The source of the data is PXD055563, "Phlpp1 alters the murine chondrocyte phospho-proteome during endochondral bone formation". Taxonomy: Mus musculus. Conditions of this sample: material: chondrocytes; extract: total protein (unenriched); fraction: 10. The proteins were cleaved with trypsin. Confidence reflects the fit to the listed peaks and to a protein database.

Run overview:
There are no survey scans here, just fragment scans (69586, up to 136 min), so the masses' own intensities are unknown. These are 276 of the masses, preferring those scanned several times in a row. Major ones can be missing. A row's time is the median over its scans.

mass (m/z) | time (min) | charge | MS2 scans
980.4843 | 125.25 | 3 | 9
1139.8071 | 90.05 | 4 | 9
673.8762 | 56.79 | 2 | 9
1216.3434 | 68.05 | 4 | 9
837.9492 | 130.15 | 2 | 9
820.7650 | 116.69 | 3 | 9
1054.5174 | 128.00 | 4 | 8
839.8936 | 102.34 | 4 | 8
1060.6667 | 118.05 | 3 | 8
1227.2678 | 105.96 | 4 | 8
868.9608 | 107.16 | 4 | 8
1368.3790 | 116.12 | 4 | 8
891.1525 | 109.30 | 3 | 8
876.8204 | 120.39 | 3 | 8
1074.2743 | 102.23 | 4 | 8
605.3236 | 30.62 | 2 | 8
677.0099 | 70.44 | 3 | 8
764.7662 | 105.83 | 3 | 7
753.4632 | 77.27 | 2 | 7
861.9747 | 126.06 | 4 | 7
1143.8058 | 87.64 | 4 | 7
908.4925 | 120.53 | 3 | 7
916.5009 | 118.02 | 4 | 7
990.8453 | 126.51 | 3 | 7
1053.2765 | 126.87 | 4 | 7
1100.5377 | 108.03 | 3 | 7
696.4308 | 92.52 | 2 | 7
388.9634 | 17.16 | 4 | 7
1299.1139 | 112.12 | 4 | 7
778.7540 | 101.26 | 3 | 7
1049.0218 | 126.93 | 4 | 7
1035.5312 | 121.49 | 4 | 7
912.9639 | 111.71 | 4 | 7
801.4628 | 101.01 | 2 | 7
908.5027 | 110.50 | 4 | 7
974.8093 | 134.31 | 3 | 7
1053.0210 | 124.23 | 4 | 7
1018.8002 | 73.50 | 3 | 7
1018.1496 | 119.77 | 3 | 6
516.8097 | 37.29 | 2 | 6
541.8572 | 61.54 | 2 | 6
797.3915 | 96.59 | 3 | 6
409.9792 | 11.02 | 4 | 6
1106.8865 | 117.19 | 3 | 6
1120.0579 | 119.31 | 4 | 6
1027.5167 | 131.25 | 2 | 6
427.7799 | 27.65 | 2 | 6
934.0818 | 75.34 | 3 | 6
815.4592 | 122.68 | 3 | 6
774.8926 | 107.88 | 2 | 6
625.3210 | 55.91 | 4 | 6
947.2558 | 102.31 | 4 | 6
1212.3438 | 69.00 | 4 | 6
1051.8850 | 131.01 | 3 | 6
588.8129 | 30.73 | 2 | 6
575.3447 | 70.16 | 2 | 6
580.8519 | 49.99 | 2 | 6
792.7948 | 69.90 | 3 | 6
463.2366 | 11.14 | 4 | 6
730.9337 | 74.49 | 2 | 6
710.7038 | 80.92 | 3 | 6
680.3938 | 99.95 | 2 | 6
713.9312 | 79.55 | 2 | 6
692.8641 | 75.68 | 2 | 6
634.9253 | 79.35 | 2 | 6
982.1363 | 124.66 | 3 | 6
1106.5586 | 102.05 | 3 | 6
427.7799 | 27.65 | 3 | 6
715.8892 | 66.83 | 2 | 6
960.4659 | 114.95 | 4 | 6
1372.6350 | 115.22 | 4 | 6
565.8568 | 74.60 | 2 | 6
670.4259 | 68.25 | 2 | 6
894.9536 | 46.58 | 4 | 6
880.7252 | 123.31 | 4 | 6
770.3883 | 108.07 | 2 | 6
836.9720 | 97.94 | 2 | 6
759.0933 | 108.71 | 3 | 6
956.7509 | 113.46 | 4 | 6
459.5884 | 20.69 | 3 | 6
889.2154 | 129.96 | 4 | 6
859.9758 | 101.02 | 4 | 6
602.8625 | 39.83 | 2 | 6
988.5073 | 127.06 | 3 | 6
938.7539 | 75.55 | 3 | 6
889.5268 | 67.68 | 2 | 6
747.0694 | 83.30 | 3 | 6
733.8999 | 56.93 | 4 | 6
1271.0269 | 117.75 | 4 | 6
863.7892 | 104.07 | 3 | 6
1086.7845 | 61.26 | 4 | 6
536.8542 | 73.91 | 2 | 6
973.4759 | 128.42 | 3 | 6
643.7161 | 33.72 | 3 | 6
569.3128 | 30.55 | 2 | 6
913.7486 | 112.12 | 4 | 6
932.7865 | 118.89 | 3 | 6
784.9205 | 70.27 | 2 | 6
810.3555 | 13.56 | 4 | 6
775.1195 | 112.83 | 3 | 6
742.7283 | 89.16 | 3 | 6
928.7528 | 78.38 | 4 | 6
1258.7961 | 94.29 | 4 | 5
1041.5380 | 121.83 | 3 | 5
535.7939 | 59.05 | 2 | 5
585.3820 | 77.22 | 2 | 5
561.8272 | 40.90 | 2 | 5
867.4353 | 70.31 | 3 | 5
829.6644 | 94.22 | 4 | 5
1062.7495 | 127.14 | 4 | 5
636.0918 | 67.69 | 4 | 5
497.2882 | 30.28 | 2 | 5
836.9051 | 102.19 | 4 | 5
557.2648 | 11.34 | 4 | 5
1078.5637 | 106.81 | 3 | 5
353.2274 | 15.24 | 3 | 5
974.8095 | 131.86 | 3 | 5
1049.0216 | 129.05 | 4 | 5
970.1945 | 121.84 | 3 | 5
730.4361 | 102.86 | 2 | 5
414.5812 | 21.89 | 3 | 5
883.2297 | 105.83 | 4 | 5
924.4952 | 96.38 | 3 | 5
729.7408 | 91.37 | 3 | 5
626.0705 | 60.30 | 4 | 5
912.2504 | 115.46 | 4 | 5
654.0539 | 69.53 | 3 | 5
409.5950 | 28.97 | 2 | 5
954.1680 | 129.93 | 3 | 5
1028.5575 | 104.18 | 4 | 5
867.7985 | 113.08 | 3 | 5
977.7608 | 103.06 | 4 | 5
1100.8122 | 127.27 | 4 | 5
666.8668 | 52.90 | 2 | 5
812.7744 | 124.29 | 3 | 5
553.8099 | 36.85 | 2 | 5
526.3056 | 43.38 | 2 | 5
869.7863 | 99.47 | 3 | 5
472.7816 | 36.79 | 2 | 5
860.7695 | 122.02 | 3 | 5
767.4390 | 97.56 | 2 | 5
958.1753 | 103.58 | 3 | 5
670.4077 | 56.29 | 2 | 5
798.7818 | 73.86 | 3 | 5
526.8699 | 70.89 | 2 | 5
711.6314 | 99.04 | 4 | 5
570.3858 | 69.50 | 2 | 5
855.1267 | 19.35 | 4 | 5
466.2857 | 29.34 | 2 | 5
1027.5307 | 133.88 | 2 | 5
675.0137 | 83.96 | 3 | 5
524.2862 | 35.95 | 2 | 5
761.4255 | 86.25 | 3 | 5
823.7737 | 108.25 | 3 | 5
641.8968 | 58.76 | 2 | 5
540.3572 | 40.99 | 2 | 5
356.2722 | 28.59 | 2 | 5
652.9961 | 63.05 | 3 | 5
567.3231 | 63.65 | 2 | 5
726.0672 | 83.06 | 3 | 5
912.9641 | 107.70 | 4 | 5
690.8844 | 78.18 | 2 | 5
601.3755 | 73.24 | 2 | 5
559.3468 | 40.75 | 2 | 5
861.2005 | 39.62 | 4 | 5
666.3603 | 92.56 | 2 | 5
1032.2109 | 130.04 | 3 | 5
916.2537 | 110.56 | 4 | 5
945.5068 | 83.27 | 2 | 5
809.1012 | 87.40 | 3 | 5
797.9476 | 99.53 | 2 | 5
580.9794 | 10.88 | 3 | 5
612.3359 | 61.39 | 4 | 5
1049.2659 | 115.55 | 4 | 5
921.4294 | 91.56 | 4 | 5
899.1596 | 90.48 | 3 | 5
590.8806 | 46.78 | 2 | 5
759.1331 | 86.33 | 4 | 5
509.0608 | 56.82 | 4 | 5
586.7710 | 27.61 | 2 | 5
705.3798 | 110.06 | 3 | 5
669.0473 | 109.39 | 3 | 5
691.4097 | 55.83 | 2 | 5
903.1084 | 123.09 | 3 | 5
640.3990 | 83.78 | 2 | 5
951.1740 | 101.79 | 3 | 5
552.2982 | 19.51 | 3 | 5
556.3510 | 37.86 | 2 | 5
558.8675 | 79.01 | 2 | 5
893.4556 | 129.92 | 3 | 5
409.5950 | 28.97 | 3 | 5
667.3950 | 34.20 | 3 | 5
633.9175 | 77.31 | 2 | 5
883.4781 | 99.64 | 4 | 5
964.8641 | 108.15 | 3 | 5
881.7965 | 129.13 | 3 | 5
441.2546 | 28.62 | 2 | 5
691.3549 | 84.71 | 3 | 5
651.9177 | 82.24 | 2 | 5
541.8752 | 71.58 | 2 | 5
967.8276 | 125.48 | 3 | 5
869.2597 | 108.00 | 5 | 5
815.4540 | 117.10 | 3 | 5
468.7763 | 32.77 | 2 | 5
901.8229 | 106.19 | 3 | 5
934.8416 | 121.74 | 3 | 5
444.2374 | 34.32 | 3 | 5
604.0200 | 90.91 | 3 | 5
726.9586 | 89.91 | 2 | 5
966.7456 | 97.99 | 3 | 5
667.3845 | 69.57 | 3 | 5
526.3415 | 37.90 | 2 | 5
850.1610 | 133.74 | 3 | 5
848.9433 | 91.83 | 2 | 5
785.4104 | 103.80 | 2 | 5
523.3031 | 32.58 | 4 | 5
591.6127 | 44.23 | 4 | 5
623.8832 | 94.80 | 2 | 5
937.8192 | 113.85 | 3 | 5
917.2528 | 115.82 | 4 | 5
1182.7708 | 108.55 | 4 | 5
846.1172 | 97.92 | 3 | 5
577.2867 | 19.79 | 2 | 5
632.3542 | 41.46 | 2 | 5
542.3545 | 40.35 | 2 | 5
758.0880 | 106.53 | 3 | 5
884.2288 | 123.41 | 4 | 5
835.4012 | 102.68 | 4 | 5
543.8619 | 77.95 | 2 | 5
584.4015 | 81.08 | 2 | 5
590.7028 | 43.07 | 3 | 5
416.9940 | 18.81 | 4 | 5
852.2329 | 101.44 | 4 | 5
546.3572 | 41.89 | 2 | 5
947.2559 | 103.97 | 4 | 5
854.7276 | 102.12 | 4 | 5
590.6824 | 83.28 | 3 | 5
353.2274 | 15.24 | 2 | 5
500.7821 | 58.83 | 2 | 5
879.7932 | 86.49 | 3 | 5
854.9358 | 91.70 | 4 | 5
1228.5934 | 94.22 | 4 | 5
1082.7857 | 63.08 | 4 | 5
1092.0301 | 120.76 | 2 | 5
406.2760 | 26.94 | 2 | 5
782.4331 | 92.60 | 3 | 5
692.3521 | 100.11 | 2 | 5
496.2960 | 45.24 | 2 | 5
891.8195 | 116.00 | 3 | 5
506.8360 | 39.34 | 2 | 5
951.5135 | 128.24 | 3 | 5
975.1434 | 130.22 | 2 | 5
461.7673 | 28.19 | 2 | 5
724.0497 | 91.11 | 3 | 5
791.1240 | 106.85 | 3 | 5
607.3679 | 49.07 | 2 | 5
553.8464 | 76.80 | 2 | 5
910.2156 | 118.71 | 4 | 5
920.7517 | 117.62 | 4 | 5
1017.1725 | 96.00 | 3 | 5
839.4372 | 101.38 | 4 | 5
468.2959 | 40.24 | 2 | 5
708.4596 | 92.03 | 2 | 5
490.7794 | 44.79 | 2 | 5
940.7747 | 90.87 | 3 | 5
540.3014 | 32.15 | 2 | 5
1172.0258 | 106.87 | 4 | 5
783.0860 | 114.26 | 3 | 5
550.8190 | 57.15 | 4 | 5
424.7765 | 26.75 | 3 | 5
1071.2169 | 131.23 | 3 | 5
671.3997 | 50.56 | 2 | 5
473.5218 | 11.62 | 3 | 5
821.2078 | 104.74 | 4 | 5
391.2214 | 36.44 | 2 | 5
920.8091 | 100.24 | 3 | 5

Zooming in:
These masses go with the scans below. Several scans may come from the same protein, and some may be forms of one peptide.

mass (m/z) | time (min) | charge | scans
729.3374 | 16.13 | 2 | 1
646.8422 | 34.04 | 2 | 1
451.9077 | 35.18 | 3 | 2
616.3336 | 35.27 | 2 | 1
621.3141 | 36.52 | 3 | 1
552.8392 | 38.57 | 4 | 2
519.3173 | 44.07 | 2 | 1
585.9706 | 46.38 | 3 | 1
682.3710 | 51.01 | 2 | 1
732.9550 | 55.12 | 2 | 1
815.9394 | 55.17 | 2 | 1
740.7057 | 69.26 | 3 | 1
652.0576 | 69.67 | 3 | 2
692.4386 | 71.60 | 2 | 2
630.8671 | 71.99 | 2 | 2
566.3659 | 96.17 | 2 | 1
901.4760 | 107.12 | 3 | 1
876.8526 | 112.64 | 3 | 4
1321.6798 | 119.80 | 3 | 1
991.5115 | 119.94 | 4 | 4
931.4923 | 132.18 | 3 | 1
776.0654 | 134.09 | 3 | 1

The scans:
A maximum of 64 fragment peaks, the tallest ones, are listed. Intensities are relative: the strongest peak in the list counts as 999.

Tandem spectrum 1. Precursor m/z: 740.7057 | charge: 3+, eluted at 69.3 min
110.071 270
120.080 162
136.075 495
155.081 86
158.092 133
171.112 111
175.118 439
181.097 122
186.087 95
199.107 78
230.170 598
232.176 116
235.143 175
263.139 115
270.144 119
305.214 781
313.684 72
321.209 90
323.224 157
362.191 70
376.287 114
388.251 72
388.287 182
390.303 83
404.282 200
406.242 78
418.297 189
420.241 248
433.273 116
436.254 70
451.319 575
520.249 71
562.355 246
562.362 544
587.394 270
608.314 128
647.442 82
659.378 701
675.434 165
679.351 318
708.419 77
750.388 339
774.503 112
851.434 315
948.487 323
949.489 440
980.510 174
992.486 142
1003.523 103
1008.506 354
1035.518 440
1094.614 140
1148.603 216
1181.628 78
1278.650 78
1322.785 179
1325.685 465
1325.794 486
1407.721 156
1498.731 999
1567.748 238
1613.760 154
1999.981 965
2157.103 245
Interpreted peaks: 120.080 imm. F | 136.075 imm. Y | 158.092 y1-NH3 | 175.118 y1 | 270.144 PTA internal | 305.214 tag ion | 362.191 b3^2 | 520.249 y4-NH3 | 608.314 y5 | 659.378 b3-CH4SO | 679.351 y6 | 750.388 y7 | 851.434 y8 | 948.487 y9 | 1008.506 b6-CH4SO | 1035.518 y10 | 1148.603 y11
Putative peptide: [+304.2071]-M[+15.9949]RN[+0.9840]GYELSPTAAANFTR - 0.90

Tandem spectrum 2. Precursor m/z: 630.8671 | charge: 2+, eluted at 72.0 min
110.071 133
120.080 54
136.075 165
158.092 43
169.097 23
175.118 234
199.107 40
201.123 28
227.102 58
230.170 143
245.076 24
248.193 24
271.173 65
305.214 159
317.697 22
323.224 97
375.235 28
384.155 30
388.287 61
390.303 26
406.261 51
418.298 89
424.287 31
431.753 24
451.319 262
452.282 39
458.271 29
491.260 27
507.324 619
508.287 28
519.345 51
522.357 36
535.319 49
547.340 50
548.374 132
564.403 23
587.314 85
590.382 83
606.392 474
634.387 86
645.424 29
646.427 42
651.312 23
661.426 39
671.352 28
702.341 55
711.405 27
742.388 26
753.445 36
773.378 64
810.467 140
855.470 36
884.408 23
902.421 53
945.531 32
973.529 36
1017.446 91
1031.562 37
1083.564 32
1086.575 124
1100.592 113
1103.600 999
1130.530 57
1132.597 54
Interpreted peaks: 136.075 imm. Y | 158.092 y1-NH3 | 175.118 y1 | 271.173 y2-NH3 | 305.214 tag ion | 406.261 b1 | 491.260 y4-NH3 | 508.287 y4 | 519.345 b2 | 590.382 b3 | 671.352 y5 | 742.388 y6 | 753.445 b4 | 810.467 b5 | 855.470 y7 | 945.531 a6 | 973.529 b6
Putative peptide: [+304.2071]-TIAYGYIR - 0.99

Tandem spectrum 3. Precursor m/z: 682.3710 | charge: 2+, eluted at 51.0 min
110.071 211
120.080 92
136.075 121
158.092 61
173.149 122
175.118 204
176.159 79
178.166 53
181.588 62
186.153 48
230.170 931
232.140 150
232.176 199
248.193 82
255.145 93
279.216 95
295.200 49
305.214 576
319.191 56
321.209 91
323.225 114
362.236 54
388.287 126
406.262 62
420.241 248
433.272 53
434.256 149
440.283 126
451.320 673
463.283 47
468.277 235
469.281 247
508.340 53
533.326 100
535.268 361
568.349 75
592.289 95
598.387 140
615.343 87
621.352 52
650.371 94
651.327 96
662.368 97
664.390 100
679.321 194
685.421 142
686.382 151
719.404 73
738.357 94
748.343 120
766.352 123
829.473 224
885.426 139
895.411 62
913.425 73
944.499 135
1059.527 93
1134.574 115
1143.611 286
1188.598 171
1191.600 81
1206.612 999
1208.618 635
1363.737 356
Interpreted peaks: 120.080 imm. F | 305.214 tag ion | 420.241 b1 | 451.320 y1 | 535.268 b2 | 592.289 b3 | 598.387 y2 | 651.327 a4 | 679.321 b4 | 685.421 y3 | 738.357 a5 | 748.343 b5-H2O | 766.352 b5 | 829.473 y5 | 885.426 a6 | 895.411 b6-H2O | 913.425 b6 | 944.499 y6 | 1363.737 p
Putative peptide: [+304.2071]-DDGSSFK[+304.2071] - 0.99

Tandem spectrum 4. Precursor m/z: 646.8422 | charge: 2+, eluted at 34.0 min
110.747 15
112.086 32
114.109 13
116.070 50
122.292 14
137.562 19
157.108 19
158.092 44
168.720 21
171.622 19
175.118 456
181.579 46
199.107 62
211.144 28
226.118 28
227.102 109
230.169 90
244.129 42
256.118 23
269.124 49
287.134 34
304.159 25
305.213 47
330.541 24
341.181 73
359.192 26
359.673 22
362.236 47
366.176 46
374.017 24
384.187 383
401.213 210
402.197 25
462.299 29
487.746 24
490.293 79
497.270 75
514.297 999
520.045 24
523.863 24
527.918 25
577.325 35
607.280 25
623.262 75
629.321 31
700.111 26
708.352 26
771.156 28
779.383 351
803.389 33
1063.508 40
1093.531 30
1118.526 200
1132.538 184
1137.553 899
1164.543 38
Interpreted peaks: 112.086 imm. R-NH3 | 157.108 y1-H2O | 158.092 y1-NH3 | 175.118 y1 | 199.107 PE-CO internal | 211.144 LP internal | 227.102 PE internal | 287.134 y2-NH3 | 304.159 y2 | 305.213 tag ion | 362.236 b1 | 384.187 y3-NH3 | 401.213 y3 | 402.197 y7^2 | 462.299 a2 | 490.293 b2 | 497.270 y4-NH3 | 514.297 y4 | 577.325 b3 | 629.321 y5 | 779.383 b5 | 803.389 y7
Putative peptide: [+304.2071]-GQSSDLPER - 0.99

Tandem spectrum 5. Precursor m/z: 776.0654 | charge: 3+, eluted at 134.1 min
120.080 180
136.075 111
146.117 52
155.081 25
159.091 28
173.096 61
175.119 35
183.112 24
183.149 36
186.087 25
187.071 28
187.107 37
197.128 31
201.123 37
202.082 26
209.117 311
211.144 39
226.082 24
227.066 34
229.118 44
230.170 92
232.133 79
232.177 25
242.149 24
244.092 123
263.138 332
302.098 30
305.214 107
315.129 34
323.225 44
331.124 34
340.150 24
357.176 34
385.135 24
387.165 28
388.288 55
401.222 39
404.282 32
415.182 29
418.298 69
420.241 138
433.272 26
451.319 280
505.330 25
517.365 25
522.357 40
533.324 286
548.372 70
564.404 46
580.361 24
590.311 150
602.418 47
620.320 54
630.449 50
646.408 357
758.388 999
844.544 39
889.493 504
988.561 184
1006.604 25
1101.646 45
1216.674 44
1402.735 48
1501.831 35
Interpreted peaks: 120.080 imm. F | 263.138 y2 | 302.098 DAD internal | 305.214 tag ion | 315.129 NEA internal | 331.124 SNE internal | 357.176 LQD internal | 415.182 LDAD internal | 420.241 b1 | 505.330 a2 | 533.324 b2 | 646.408 b3 | 889.493 b5 | 988.561 b6 | 1101.646 b7 | 1216.674 b8 | 1402.735 b10
Putative peptide: [+304.2071]-DILQDVLDADLSNEAFPF - 0.99

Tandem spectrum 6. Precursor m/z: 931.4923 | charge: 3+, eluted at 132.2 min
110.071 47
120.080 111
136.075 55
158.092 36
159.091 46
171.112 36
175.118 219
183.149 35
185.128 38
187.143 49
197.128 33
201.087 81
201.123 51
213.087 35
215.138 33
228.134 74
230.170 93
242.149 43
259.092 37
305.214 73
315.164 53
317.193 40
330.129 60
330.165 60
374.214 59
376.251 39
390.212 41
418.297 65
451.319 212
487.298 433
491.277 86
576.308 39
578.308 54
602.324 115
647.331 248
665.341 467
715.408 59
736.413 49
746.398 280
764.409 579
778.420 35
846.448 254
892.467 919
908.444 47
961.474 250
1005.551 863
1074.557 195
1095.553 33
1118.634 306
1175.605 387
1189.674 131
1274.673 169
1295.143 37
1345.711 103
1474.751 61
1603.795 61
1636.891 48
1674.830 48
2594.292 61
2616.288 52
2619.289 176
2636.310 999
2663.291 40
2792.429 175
Interpreted peaks: 158.092 y1-NH3 | 171.112 AV internal | 175.118 y1 | 185.128 LA internal | 187.143 TL-CO internal | 197.128 TL-H2O internal | 201.087 AE internal | 201.123 VT internal | 215.138 TL internal | 228.134 VQ internal | 242.149 QL internal | 259.092 EE internal | 305.214 tag ion | 315.164 SVQ internal | 317.193 y3 | 330.129 AEE internal | 330.165 TLD internal | 374.214 y4 | 376.251 b1 | 487.298 y5 | 491.277 b2 | 578.308 b3 | 602.324 y6 | 647.331 b4-H2O | 665.341 b4 | 715.408 y7 | 736.413 a5 | 746.398 b5-H2O | 764.409 b5 | 846.448 y8 | 892.467 b6 | 961.474 y9 | 1005.551 b7 | 1074.557 y10 | 1118.634 b8 | 1175.605 y11 | 1189.674 b9 | 1274.673 y12 | 1345.711 y13 | 1474.751 y14 | 1603.795 y15 | 1674.830 y16
Putative peptide: [+304.2071]-ADSSVQLLAEEAVTLDMLDLGAAR - 0.99

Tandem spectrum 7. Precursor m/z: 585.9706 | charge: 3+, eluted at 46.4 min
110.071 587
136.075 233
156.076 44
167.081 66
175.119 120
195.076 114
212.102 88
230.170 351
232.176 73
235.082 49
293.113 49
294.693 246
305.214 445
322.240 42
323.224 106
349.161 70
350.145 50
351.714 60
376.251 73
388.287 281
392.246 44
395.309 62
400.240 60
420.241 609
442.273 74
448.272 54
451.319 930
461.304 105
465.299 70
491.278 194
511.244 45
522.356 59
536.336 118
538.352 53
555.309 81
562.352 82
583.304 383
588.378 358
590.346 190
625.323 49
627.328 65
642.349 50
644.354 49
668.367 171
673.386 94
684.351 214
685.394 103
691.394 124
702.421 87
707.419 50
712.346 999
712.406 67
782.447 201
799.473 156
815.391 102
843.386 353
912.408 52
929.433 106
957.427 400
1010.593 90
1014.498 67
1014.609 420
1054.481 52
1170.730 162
Interpreted peaks: 110.071 imm. H | 136.075 imm. Y | 212.102 NP internal | 293.113 YE internal | 294.693 y2^2 | 305.214 tag ion | 349.161 PNH internal | 351.714 y3^2 | 392.246 a1 | 400.240 y4^2 | 420.241 b1 | 451.319 y1 | 555.309 a2 | 583.304 b2 | 588.378 y2 | 684.351 a3 | 685.394 y3-NH3 | 702.421 y3 | 712.346 b3 | 782.447 y4-NH3 | 799.473 y4 | 815.391 a4 | 843.386 b4 | 929.433 a5 | 957.427 b5 | 1054.481 b6
Putative peptide: [+304.2071]-DYEMNPNHK[+304.2071] - 0.99

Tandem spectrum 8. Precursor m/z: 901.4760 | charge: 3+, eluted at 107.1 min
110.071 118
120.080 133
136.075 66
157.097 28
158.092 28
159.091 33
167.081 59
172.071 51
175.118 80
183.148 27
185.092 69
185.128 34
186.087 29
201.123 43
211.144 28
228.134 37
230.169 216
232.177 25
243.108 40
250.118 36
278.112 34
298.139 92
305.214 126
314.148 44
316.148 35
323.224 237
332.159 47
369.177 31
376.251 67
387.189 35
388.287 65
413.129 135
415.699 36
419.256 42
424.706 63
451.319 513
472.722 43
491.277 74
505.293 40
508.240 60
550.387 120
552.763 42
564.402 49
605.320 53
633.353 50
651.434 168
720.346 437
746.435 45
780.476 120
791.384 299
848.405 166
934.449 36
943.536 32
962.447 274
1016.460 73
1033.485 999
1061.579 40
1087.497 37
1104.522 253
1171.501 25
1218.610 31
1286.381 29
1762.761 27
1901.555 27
Interpreted peaks: 136.075 imm. Y | 158.092 NA-CO internal | 172.071 GN internal | 185.128 AI internal | 186.087 NA internal | 201.123 SL internal | 228.134 LN internal | 243.108 AGN internal | 250.118 NY-CO internal | 278.112 NY internal | 298.139 IDS-H2O internal | 305.214 tag ion | 316.148 IDS internal | 376.251 b1 | 387.189 AIDS internal | 451.319 y1 | 491.277 b2 | 550.387 y2 | 605.320 b3 | 651.434 y3 | 720.346 b4 | 780.476 y4 | 791.384 b5 | 848.405 b6 | 934.449 a7 | 943.536 y5 | 962.447 b7 | 1016.460 b8-NH3 | 1033.485 b8 | 1087.497 b9-NH3 | 1104.522 b9
Putative peptide: [+304.2071]-ADNDAGNAAIDSLLNYETVK[+304.2071] - 0.99

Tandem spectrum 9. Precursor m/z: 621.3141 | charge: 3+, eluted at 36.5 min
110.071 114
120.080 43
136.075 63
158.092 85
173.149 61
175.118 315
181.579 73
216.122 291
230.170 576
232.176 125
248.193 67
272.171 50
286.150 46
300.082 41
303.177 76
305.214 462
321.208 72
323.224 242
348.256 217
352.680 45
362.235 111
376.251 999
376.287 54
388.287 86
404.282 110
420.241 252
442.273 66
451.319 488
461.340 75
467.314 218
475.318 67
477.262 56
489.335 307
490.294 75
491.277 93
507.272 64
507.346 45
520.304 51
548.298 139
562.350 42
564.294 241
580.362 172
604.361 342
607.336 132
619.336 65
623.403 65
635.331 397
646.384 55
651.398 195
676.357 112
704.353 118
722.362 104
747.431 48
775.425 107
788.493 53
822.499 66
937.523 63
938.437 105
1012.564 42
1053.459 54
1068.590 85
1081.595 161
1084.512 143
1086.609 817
Interpreted peaks: 305.214 tag ion | 420.241 b1 | 451.319 y1 | 507.272 b2 | 562.350 y2-H2O | 564.294 b3 | 580.362 y2 | 607.336 a4 | 635.331 b4 | 651.398 y3 | 704.353 b5-H2O | 722.362 b5 | 938.437 b7 | 1053.459 b8
Putative peptide: [+304.2071]-DSGASTDDSAAEK[+304.2071] - 0.99

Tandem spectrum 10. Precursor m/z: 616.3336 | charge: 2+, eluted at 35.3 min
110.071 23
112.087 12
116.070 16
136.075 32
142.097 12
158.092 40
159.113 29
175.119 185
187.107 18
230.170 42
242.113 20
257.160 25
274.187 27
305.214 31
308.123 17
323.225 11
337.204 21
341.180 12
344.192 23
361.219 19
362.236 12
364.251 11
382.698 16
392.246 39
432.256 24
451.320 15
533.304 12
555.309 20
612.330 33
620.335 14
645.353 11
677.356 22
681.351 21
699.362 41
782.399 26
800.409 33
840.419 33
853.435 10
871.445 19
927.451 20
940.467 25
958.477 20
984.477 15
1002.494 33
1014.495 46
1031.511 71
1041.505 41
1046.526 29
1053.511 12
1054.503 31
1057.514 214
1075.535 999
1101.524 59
Interpreted peaks: 112.087 imm. R-NH3 | 136.075 imm. Y | 158.092 y1-NH3 | 175.119 y1 | 257.160 y2-NH3 | 274.187 y2 | 305.214 tag ion | 308.123 YGS internal | 344.192 y3-NH3 | 361.219 y3 | 364.251 a1 | 392.246 b1 | 432.256 y4 | 533.304 y5 | 555.309 b2 | 612.330 b3 | 620.335 y6 | 677.356 y7 | 681.351 b4-H2O | 699.362 b4 | 782.399 b5-H2O | 800.409 b5 | 840.419 y8 | 853.435 b6-H2O | 871.445 b6 | 940.467 b7-H2O | 958.477 b7
Putative peptide: [+304.2071]-SYGSTASVR - 0.99

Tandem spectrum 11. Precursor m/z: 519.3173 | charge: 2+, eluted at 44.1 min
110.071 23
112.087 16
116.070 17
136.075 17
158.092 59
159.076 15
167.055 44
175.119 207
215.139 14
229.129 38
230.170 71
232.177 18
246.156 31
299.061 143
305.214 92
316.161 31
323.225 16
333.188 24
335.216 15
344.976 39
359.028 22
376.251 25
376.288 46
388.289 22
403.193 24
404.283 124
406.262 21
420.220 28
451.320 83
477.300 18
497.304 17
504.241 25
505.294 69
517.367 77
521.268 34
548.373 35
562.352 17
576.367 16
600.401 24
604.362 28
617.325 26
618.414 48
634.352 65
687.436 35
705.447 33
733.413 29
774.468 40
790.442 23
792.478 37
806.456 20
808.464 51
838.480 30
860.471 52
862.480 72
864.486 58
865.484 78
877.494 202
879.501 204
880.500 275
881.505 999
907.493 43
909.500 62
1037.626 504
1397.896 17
Interpreted peaks: 112.087 imm. R-NH3 | 158.092 y1-NH3 | 175.119 y1 | 229.129 y2-NH3 | 246.156 y2 | 305.214 tag ion | 316.161 y3-NH3 | 333.188 y3 | 403.193 y4-NH3 | 406.262 b1 | 420.220 y4 | 600.401 b3-H2O | 618.414 b3 | 687.436 b4-H2O | 705.447 b4 | 774.468 b5-H2O | 792.478 b5 | 1037.626 p
Putative peptide: [+304.2071]-TVLSSAR - 0.90

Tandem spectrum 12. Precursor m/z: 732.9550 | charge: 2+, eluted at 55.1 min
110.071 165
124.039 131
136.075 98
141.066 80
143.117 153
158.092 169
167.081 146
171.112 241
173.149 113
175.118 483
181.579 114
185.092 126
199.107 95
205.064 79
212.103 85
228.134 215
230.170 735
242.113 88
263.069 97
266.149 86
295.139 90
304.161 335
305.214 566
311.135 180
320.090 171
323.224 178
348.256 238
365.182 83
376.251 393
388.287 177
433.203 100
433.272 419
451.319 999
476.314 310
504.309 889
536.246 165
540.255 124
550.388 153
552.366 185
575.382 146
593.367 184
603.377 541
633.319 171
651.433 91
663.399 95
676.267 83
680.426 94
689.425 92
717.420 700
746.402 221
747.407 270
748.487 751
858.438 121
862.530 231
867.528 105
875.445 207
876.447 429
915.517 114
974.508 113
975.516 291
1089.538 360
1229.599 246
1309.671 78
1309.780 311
Interpreted peaks: 228.134 GAV internal | 305.214 tag ion | 348.256 a1 | 376.251 b1 | 433.272 b2 | 451.319 y1 | 476.314 a3 | 504.309 b3 | 550.388 y2 | 575.382 a4 | 603.377 b4 | 651.433 y3 | 689.425 a5 | 717.420 b5 | 748.487 y4 | 862.530 y5 | 915.517 b7
Putative peptide: [+304.2071]-AGAVNPTVK[+304.2071] - 0.99

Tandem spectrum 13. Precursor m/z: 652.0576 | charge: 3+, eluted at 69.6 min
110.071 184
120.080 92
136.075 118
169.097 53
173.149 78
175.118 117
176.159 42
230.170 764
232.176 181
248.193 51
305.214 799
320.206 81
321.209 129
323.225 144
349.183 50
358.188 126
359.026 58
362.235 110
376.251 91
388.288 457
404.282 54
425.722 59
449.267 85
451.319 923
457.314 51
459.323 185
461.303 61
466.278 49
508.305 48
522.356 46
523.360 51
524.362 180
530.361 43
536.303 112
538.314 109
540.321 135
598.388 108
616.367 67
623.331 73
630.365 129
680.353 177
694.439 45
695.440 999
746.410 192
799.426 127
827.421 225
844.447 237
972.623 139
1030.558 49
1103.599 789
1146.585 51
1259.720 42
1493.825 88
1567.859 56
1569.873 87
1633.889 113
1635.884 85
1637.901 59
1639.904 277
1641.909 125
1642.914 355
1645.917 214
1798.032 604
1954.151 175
Interpreted peaks: 120.080 imm. F | 305.214 tag ion | 362.235 b1 | 449.267 b2 | 451.319 y1 | 508.305 a3 | 536.303 b3 | 598.388 y2 | 623.331 b4 | 630.365 b7^2 | 680.353 b5 | 695.440 y3 | 799.426 a6 | 827.421 b6 | 1259.720 b7 | 1954.151 p
Putative peptide: [+304.2071]-GSSSGFK[+304.2071]PFK[+304.2071] - 0.99

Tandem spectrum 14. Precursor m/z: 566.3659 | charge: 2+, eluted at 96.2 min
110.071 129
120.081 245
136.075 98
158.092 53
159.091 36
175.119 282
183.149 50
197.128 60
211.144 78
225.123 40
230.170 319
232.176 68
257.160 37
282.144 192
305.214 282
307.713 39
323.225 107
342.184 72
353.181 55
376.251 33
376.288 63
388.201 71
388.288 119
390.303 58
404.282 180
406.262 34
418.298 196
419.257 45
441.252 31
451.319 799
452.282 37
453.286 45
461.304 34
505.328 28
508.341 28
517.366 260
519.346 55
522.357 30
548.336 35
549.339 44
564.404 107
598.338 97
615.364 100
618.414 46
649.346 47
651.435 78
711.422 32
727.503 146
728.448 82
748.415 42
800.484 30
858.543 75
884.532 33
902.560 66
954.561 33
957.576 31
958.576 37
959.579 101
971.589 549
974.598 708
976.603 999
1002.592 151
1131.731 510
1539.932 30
Interpreted peaks: 158.092 y1-NH3 | 175.119 y1 | 257.160 y2-NH3 | 305.214 tag ion | 376.288 a1 | 388.201 y3-NH3 | 404.282 b1 | 517.366 b2 | 598.338 y5-NH3 | 615.364 y5 | 711.422 y6-NH3 | 727.503 b4 | 728.448 y6 | 858.543 b5
Putative peptide: [+304.2071]-VLPIMVR - 0.98

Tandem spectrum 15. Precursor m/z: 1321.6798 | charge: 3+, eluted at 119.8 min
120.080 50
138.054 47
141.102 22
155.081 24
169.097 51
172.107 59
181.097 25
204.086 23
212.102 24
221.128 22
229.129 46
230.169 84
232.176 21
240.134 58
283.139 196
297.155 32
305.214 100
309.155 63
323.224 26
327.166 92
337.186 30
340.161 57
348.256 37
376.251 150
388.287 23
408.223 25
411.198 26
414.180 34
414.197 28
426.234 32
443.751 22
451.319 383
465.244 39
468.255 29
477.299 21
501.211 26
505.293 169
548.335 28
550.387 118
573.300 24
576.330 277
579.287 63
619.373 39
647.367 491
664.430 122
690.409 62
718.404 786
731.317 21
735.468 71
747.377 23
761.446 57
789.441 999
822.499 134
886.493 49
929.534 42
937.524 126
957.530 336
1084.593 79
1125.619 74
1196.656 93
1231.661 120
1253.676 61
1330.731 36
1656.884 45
Interpreted peaks: 120.080 imm. F | 141.102 AP-CO internal | 155.081 GP internal | 169.097 AP internal | 212.102 GPG internal | 240.134 AAP internal | 283.139 PGQ internal | 297.155 PAAG internal | 305.214 tag ion | 309.155 PTQ-H2O internal | 327.166 PTQ internal | 337.186 APAP internal | 340.161 GPGQ internal | 348.256 a1 | 376.251 b1 | 408.223 PAPAA internal | 414.180 PGQM internal | 414.197 SPTQ internal | 426.234 PTQV internal | 451.319 y1 | 465.244 PAPAAG internal | 477.299 a2 | 501.211 PGQMS internal | 505.293 b2 | 548.335 a3 | 550.387 y2 | 573.300 PTQVF internal | 576.330 b3 | 619.373 a4 | 647.367 b4 | 664.430 y3 | 690.409 a5 | 718.404 b5 | 735.468 y4 | 761.446 a6 | 789.441 b6 | 822.499 y5 | 886.493 b7 | 929.534 a8 | 937.524 y6 | 957.530 b8 | 1084.593 y7 | 1125.619 b10 | 1196.656 b11 | 1231.661 y8 | 1253.676 b12 | 1330.731 y9 | 1656.884 y12
Putative peptide: [+304.2071]-AEAAAAPAPAAGPGQMSFTFASPTQVFFDSANVK[+304.2071] - 0.99

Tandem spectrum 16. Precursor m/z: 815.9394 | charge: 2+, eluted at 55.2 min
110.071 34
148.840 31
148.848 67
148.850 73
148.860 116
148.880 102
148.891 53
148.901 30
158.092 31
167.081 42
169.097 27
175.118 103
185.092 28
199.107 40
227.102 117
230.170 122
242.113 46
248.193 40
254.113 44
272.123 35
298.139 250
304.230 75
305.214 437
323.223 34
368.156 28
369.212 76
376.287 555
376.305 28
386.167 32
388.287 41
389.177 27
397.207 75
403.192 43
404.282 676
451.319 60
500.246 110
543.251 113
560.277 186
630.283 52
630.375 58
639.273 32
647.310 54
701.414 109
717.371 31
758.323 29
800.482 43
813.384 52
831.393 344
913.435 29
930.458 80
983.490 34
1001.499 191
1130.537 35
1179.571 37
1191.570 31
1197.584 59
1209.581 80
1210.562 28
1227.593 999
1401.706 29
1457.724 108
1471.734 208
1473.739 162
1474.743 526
Interpreted peaks: 158.092 y1-NH3 | 167.081 PS-H2O internal | 175.118 y1 | 185.092 PS internal | 199.107 PE-CO internal | 227.102 PE internal | 242.113 SPG internal | 254.113 PSS-H2O internal | 272.123 PSS internal | 298.139 PEA internal | 305.214 tag ion | 376.287 a1 | 386.167 PGSGS internal | 389.177 y4-NH3 | 397.207 PEAV internal | 404.282 b1 | 543.251 y6-NH3 | 560.277 y6 | 630.283 y7-NH3 | 630.375 b3 | 647.310 y7 | 701.414 b4 | 800.482 b5 | 813.384 y9-H2O | 831.393 y9 | 913.435 y10-NH3 | 930.458 y10 | 983.490 y11-H2O | 1001.499 y11 | 1130.537 y12 | 1209.581 y13-H2O | 1210.562 y13-NH3 | 1227.593 y13
Putative peptide: [+304.2071]-VPEAVPSSPGSGSR - 0.99

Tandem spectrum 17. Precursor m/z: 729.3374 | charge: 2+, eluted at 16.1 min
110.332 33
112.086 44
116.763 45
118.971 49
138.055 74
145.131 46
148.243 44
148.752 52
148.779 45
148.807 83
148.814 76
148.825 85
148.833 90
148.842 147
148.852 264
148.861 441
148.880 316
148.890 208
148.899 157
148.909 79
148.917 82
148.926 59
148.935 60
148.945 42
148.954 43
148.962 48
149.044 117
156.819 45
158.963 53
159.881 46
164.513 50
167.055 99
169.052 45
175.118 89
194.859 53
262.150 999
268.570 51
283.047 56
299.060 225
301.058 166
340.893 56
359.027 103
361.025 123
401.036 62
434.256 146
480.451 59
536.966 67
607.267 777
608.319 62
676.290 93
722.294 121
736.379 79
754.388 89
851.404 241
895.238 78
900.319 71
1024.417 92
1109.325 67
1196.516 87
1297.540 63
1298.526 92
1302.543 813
Interpreted peaks: 112.086 imm. R-NH3 | 175.118 y1 | 262.150 y2 | 434.256 b1 | 607.267 y5 | 608.319 b3 | 722.294 y6 | 736.379 b4 | 851.404 b5 | 1024.417 y9 | 1196.516 b8
Putative peptide: [+304.2071]-ESSQN[+0.9840]TEDSR - 0.99

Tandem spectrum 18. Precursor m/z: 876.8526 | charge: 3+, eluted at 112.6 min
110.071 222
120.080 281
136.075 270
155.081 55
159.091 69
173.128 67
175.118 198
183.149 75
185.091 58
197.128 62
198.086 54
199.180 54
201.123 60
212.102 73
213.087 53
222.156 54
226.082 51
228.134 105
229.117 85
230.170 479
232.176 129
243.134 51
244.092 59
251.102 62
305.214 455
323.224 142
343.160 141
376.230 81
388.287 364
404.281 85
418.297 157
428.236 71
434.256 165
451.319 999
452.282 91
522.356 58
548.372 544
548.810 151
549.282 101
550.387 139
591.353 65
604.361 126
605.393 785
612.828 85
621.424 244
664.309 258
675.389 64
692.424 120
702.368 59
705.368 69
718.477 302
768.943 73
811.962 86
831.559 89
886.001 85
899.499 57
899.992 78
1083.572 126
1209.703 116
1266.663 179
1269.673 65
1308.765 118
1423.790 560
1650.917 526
Interpreted peaks: 120.080 imm. F | 155.081 GP internal | 201.123 DL-CO internal | 228.134 LN internal | 229.117 DL internal | 305.214 tag ion | 343.160 DLN internal | 434.256 b1 | 451.319 y1 | 548.372 y2 | 548.810 b4^2 | 549.282 b2 | 605.393 y3 | 664.309 b3 | 718.477 y4 | 768.943 b8^2 | 831.559 y5 | 899.499 b10^2 | 1209.703 b5 | 1308.765 b6 | 1423.790 b7 | 1650.917 b9
Putative peptide: [+304.2071]-EDDK[+304.2071]IVDLNFLIGPK[+304.2071] - 0.99

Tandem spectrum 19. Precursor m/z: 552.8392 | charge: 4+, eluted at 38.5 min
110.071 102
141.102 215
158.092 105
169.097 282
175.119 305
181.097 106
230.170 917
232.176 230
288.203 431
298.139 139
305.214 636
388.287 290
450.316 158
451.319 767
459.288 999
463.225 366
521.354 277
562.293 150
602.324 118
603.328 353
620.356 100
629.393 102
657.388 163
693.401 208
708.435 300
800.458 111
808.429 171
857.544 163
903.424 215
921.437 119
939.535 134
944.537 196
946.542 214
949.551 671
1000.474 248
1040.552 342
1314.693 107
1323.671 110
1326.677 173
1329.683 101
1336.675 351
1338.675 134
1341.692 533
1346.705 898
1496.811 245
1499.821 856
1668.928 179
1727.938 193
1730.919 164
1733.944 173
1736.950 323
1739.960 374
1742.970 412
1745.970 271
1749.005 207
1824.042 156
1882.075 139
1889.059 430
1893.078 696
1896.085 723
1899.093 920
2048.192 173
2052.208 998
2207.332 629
Interpreted peaks: 305.214 tag ion | 451.319 y1
Putative peptide: [+304.2071]-K[+304.2071]AESGDK[+304.2071]EK[+304.2071] - 0.60; alternatively another sequence or form - 0.40

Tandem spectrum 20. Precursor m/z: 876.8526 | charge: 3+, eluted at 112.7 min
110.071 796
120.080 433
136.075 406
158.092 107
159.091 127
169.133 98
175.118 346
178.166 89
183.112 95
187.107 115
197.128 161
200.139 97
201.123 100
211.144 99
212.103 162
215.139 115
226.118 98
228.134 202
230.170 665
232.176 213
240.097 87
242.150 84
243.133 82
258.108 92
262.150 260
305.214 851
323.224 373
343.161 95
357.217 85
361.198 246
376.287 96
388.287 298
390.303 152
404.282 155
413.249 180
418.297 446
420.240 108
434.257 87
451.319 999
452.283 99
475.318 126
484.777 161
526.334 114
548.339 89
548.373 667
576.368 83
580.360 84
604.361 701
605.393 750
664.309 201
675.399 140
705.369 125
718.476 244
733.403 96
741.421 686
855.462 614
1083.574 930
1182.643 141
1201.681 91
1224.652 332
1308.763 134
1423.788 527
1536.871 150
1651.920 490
Same precursor as scan 18 and at about the same time. Recurring here: that scan's b1, b3, b6, b7, y1, y2, y3 and y4.
Interpreted peaks: 120.080 imm. F | 305.214 tag ion | 343.161 DLN internal | 434.257 b1 | 451.319 y1 | 548.373 y2 | 605.393 y3 | 664.309 b3 | 718.476 y4 | 1308.763 b6 | 1423.788 b7 | 1536.871 b8
Putative peptide: [+304.2071]-EDDK[+304.2071]IVDLNFLIGPK[+304.2071] - 0.99

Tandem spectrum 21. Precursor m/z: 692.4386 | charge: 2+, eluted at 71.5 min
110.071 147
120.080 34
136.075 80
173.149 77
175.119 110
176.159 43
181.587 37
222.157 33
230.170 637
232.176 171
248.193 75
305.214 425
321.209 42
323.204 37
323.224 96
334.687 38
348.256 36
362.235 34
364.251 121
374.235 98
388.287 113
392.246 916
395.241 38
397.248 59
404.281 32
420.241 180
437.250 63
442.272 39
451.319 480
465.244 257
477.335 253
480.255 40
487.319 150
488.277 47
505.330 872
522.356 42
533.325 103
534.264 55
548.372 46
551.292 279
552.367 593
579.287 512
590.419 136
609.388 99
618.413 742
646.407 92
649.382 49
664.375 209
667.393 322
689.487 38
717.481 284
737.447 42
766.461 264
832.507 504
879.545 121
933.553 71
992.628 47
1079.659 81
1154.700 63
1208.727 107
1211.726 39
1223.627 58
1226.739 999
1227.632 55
Interpreted peaks: 305.214 tag ion | 364.251 a1 | 392.246 b1 | 451.319 y1 | 477.335 a2 | 487.319 b2-H2O | 505.330 b2 | 552.367 y2 | 590.419 a3 | 618.413 b3 | 649.382 y3-H2O | 667.393 y3 | 689.487 a4 | 717.481 b4 | 766.461 y4 | 832.507 b5 | 879.545 y5 | 933.553 b6 | 992.628 y6
Putative peptide: [+304.2071]-SIIVDTK[+304.2071] - 0.99

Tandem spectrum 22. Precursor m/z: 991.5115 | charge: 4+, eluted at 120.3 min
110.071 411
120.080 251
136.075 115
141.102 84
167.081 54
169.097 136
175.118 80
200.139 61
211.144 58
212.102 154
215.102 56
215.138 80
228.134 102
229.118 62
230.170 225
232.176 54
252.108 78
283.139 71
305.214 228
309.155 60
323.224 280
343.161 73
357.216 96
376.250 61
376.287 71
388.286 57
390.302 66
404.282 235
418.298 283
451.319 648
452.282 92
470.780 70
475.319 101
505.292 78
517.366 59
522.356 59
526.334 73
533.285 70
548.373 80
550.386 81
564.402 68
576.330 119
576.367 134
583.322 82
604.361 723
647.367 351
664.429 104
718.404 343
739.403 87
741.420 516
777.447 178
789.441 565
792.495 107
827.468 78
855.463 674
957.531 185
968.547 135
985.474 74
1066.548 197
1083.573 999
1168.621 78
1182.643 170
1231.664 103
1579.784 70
The same neutral mass as scan 15, in a different charge state and at about the same time. Recurring here: that scan's b4, b5, b6, b8, y1, y2, y3 and y8.
Interpreted peaks: 120.080 imm. F | 212.102 GPG internal | 283.139 PGQ internal | 305.214 tag ion | 343.161 EAAA internal | 376.250 b1 | 451.319 y1 | 505.292 b2 | 550.386 y2 | 576.330 b3 | 647.367 b4 | 664.429 y3 | 718.404 b5 | 789.441 b6 | 957.531 b8 | 1231.664 y8
Putative peptide: [+304.2071]-AEAAAAPAPAAGPGQMSFTFASPTQVFFDSANVK[+304.2071] - 0.90

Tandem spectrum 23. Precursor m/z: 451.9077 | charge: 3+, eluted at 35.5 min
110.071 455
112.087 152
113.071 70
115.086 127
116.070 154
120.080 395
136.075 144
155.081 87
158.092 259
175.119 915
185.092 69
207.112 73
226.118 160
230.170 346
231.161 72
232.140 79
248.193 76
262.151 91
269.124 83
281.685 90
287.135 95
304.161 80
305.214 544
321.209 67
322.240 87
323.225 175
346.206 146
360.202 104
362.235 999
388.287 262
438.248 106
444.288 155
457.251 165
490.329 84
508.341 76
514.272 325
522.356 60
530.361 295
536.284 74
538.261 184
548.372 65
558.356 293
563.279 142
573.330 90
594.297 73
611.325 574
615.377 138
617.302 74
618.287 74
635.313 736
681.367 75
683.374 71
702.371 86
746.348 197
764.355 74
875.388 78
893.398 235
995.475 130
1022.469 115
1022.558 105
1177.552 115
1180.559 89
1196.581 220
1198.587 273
Interpreted peaks: 112.087 imm. R-NH3 | 120.080 imm. F | 158.092 y1-NH3 | 175.119 y1 | 226.118 y3^2 | 231.161 b1^2 | 287.135 y2-NH3 | 304.161 y2 | 305.214 tag ion | 360.202 b3^2 | 538.261 y4 | 573.330 b2-NH3 | 617.302 y5-H2O | 618.287 y5-NH3 | 635.313 y5 | 702.371 b3-NH3 | 746.348 y6-H2O | 764.355 y6 | 875.388 y7-H2O | 893.398 y7
Putative peptide: [+304.2071]-REEPSFER - 0.99

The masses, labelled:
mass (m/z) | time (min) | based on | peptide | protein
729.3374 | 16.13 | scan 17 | [+304.2071]-ESSQN[+0.9840]TEDSR | Rfc1
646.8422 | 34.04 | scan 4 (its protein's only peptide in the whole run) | [+304.2071]-GQSSDLPER | Actr8 (rests on one peptide)
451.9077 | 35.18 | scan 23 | [+304.2071]-REEPSFER | Sltm
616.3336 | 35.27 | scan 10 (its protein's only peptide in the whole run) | [+304.2071]-SYGSTASVR | Lysmd2 (rests on one peptide)
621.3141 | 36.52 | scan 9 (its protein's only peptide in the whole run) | [+304.2071]-DSGASTDDSAAEK[+304.2071] | Plxdc2 (rests on one peptide)
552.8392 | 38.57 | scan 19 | [+304.2071]-K[+304.2071]AESGDK[+304.2071]EK[+304.2071] (uncertain) | Sltm, if the peptide is right
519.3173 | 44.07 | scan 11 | [+304.2071]-TVLSSAR | Ralgapa1
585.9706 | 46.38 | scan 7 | [+304.2071]-DYEMNPNHK[+304.2071] | Sltm
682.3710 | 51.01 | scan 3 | [+304.2071]-DDGSSFK[+304.2071] | Rfc1
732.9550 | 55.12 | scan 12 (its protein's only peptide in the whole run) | [+304.2071]-AGAVNPTVK[+304.2071] | Dpp4 (rests on one peptide)
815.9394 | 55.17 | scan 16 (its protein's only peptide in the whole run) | [+304.2071]-VPEAVPSSPGSGSR | Crybg1 (rests on one peptide)
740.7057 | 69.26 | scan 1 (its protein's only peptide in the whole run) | [+304.2071]-M[+15.9949]RN[+0.9840]GYELSPTAAANFTR | Psmb2 (rests on one peptide)
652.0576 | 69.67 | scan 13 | [+304.2071]-GSSSGFK[+304.2071]PFK[+304.2071] | Sltm
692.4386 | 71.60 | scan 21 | [+304.2071]-SIIVDTK[+304.2071] | Lrp1
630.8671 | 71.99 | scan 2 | [+304.2071]-TIAYGYIR | Sardh
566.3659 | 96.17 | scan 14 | [+304.2071]-VLPIMVR | Ralgapa1
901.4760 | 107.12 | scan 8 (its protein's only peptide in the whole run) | [+304.2071]-ADNDAGNAAIDSLLNYETVK[+304.2071] | Abcb7 (rests on one peptide)
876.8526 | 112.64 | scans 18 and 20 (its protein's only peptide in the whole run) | [+304.2071]-EDDK[+304.2071]IVDLNFLIGPK[+304.2071] | Ercc3 (rests on one peptide)
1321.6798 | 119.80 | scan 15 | [+304.2071]-AEAAAAPAPAAGPGQMSFTFASPTQVFFDSANVK[+304.2071] | Atp5f1d
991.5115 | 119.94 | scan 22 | [+304.2071]-AEAAAAPAPAAGPGQMSFTFASPTQVFFDSANVK[+304.2071] | Atp5f1d
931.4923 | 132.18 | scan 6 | [+304.2071]-ADSSVQLLAEEAVTLDMLDLGAAR | Atp5f1d
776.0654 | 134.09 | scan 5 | [+304.2071]-DILQDVLDADLSNEAFPF | Sardh

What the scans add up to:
- Scans 2 and 5: 2 peptides of Sarcosine dehydrogenase, mitochondrial (Sardh, Q99LB7). These scans cover residues 693-710 and 865-872 of its 919 residues.
- Scans 3 and 17: 2 peptides of Replication factor C subunit 1 (Rfc1, P35601). These scans cover residues 187-196 and 623-629 of its 1131 residues.
- Scans 6, 15 and 22: 2 peptides of ATP synthase F(1) complex subunit delta, mitochondrial (Atp5f1d, Q9D3D9). These scans cover residues 23-56 and 108-131 of its 168 residues.
- Scans 7, 13 and 23: 3 peptides of SAFB-like transcription modulator (Sltm, Q8CH25). These scans cover residues 296-304, 808-815 and 1015-1024 of its 1031 residues. Scan 19 may belong here too.
- Scans 11 and 14: 2 peptides of Ral GTPase-activating protein subunit alpha-1 (Ralgapa1, Q6GYP7). These scans cover residues 1275-1281 and 1966-1972 of its 2035 residues.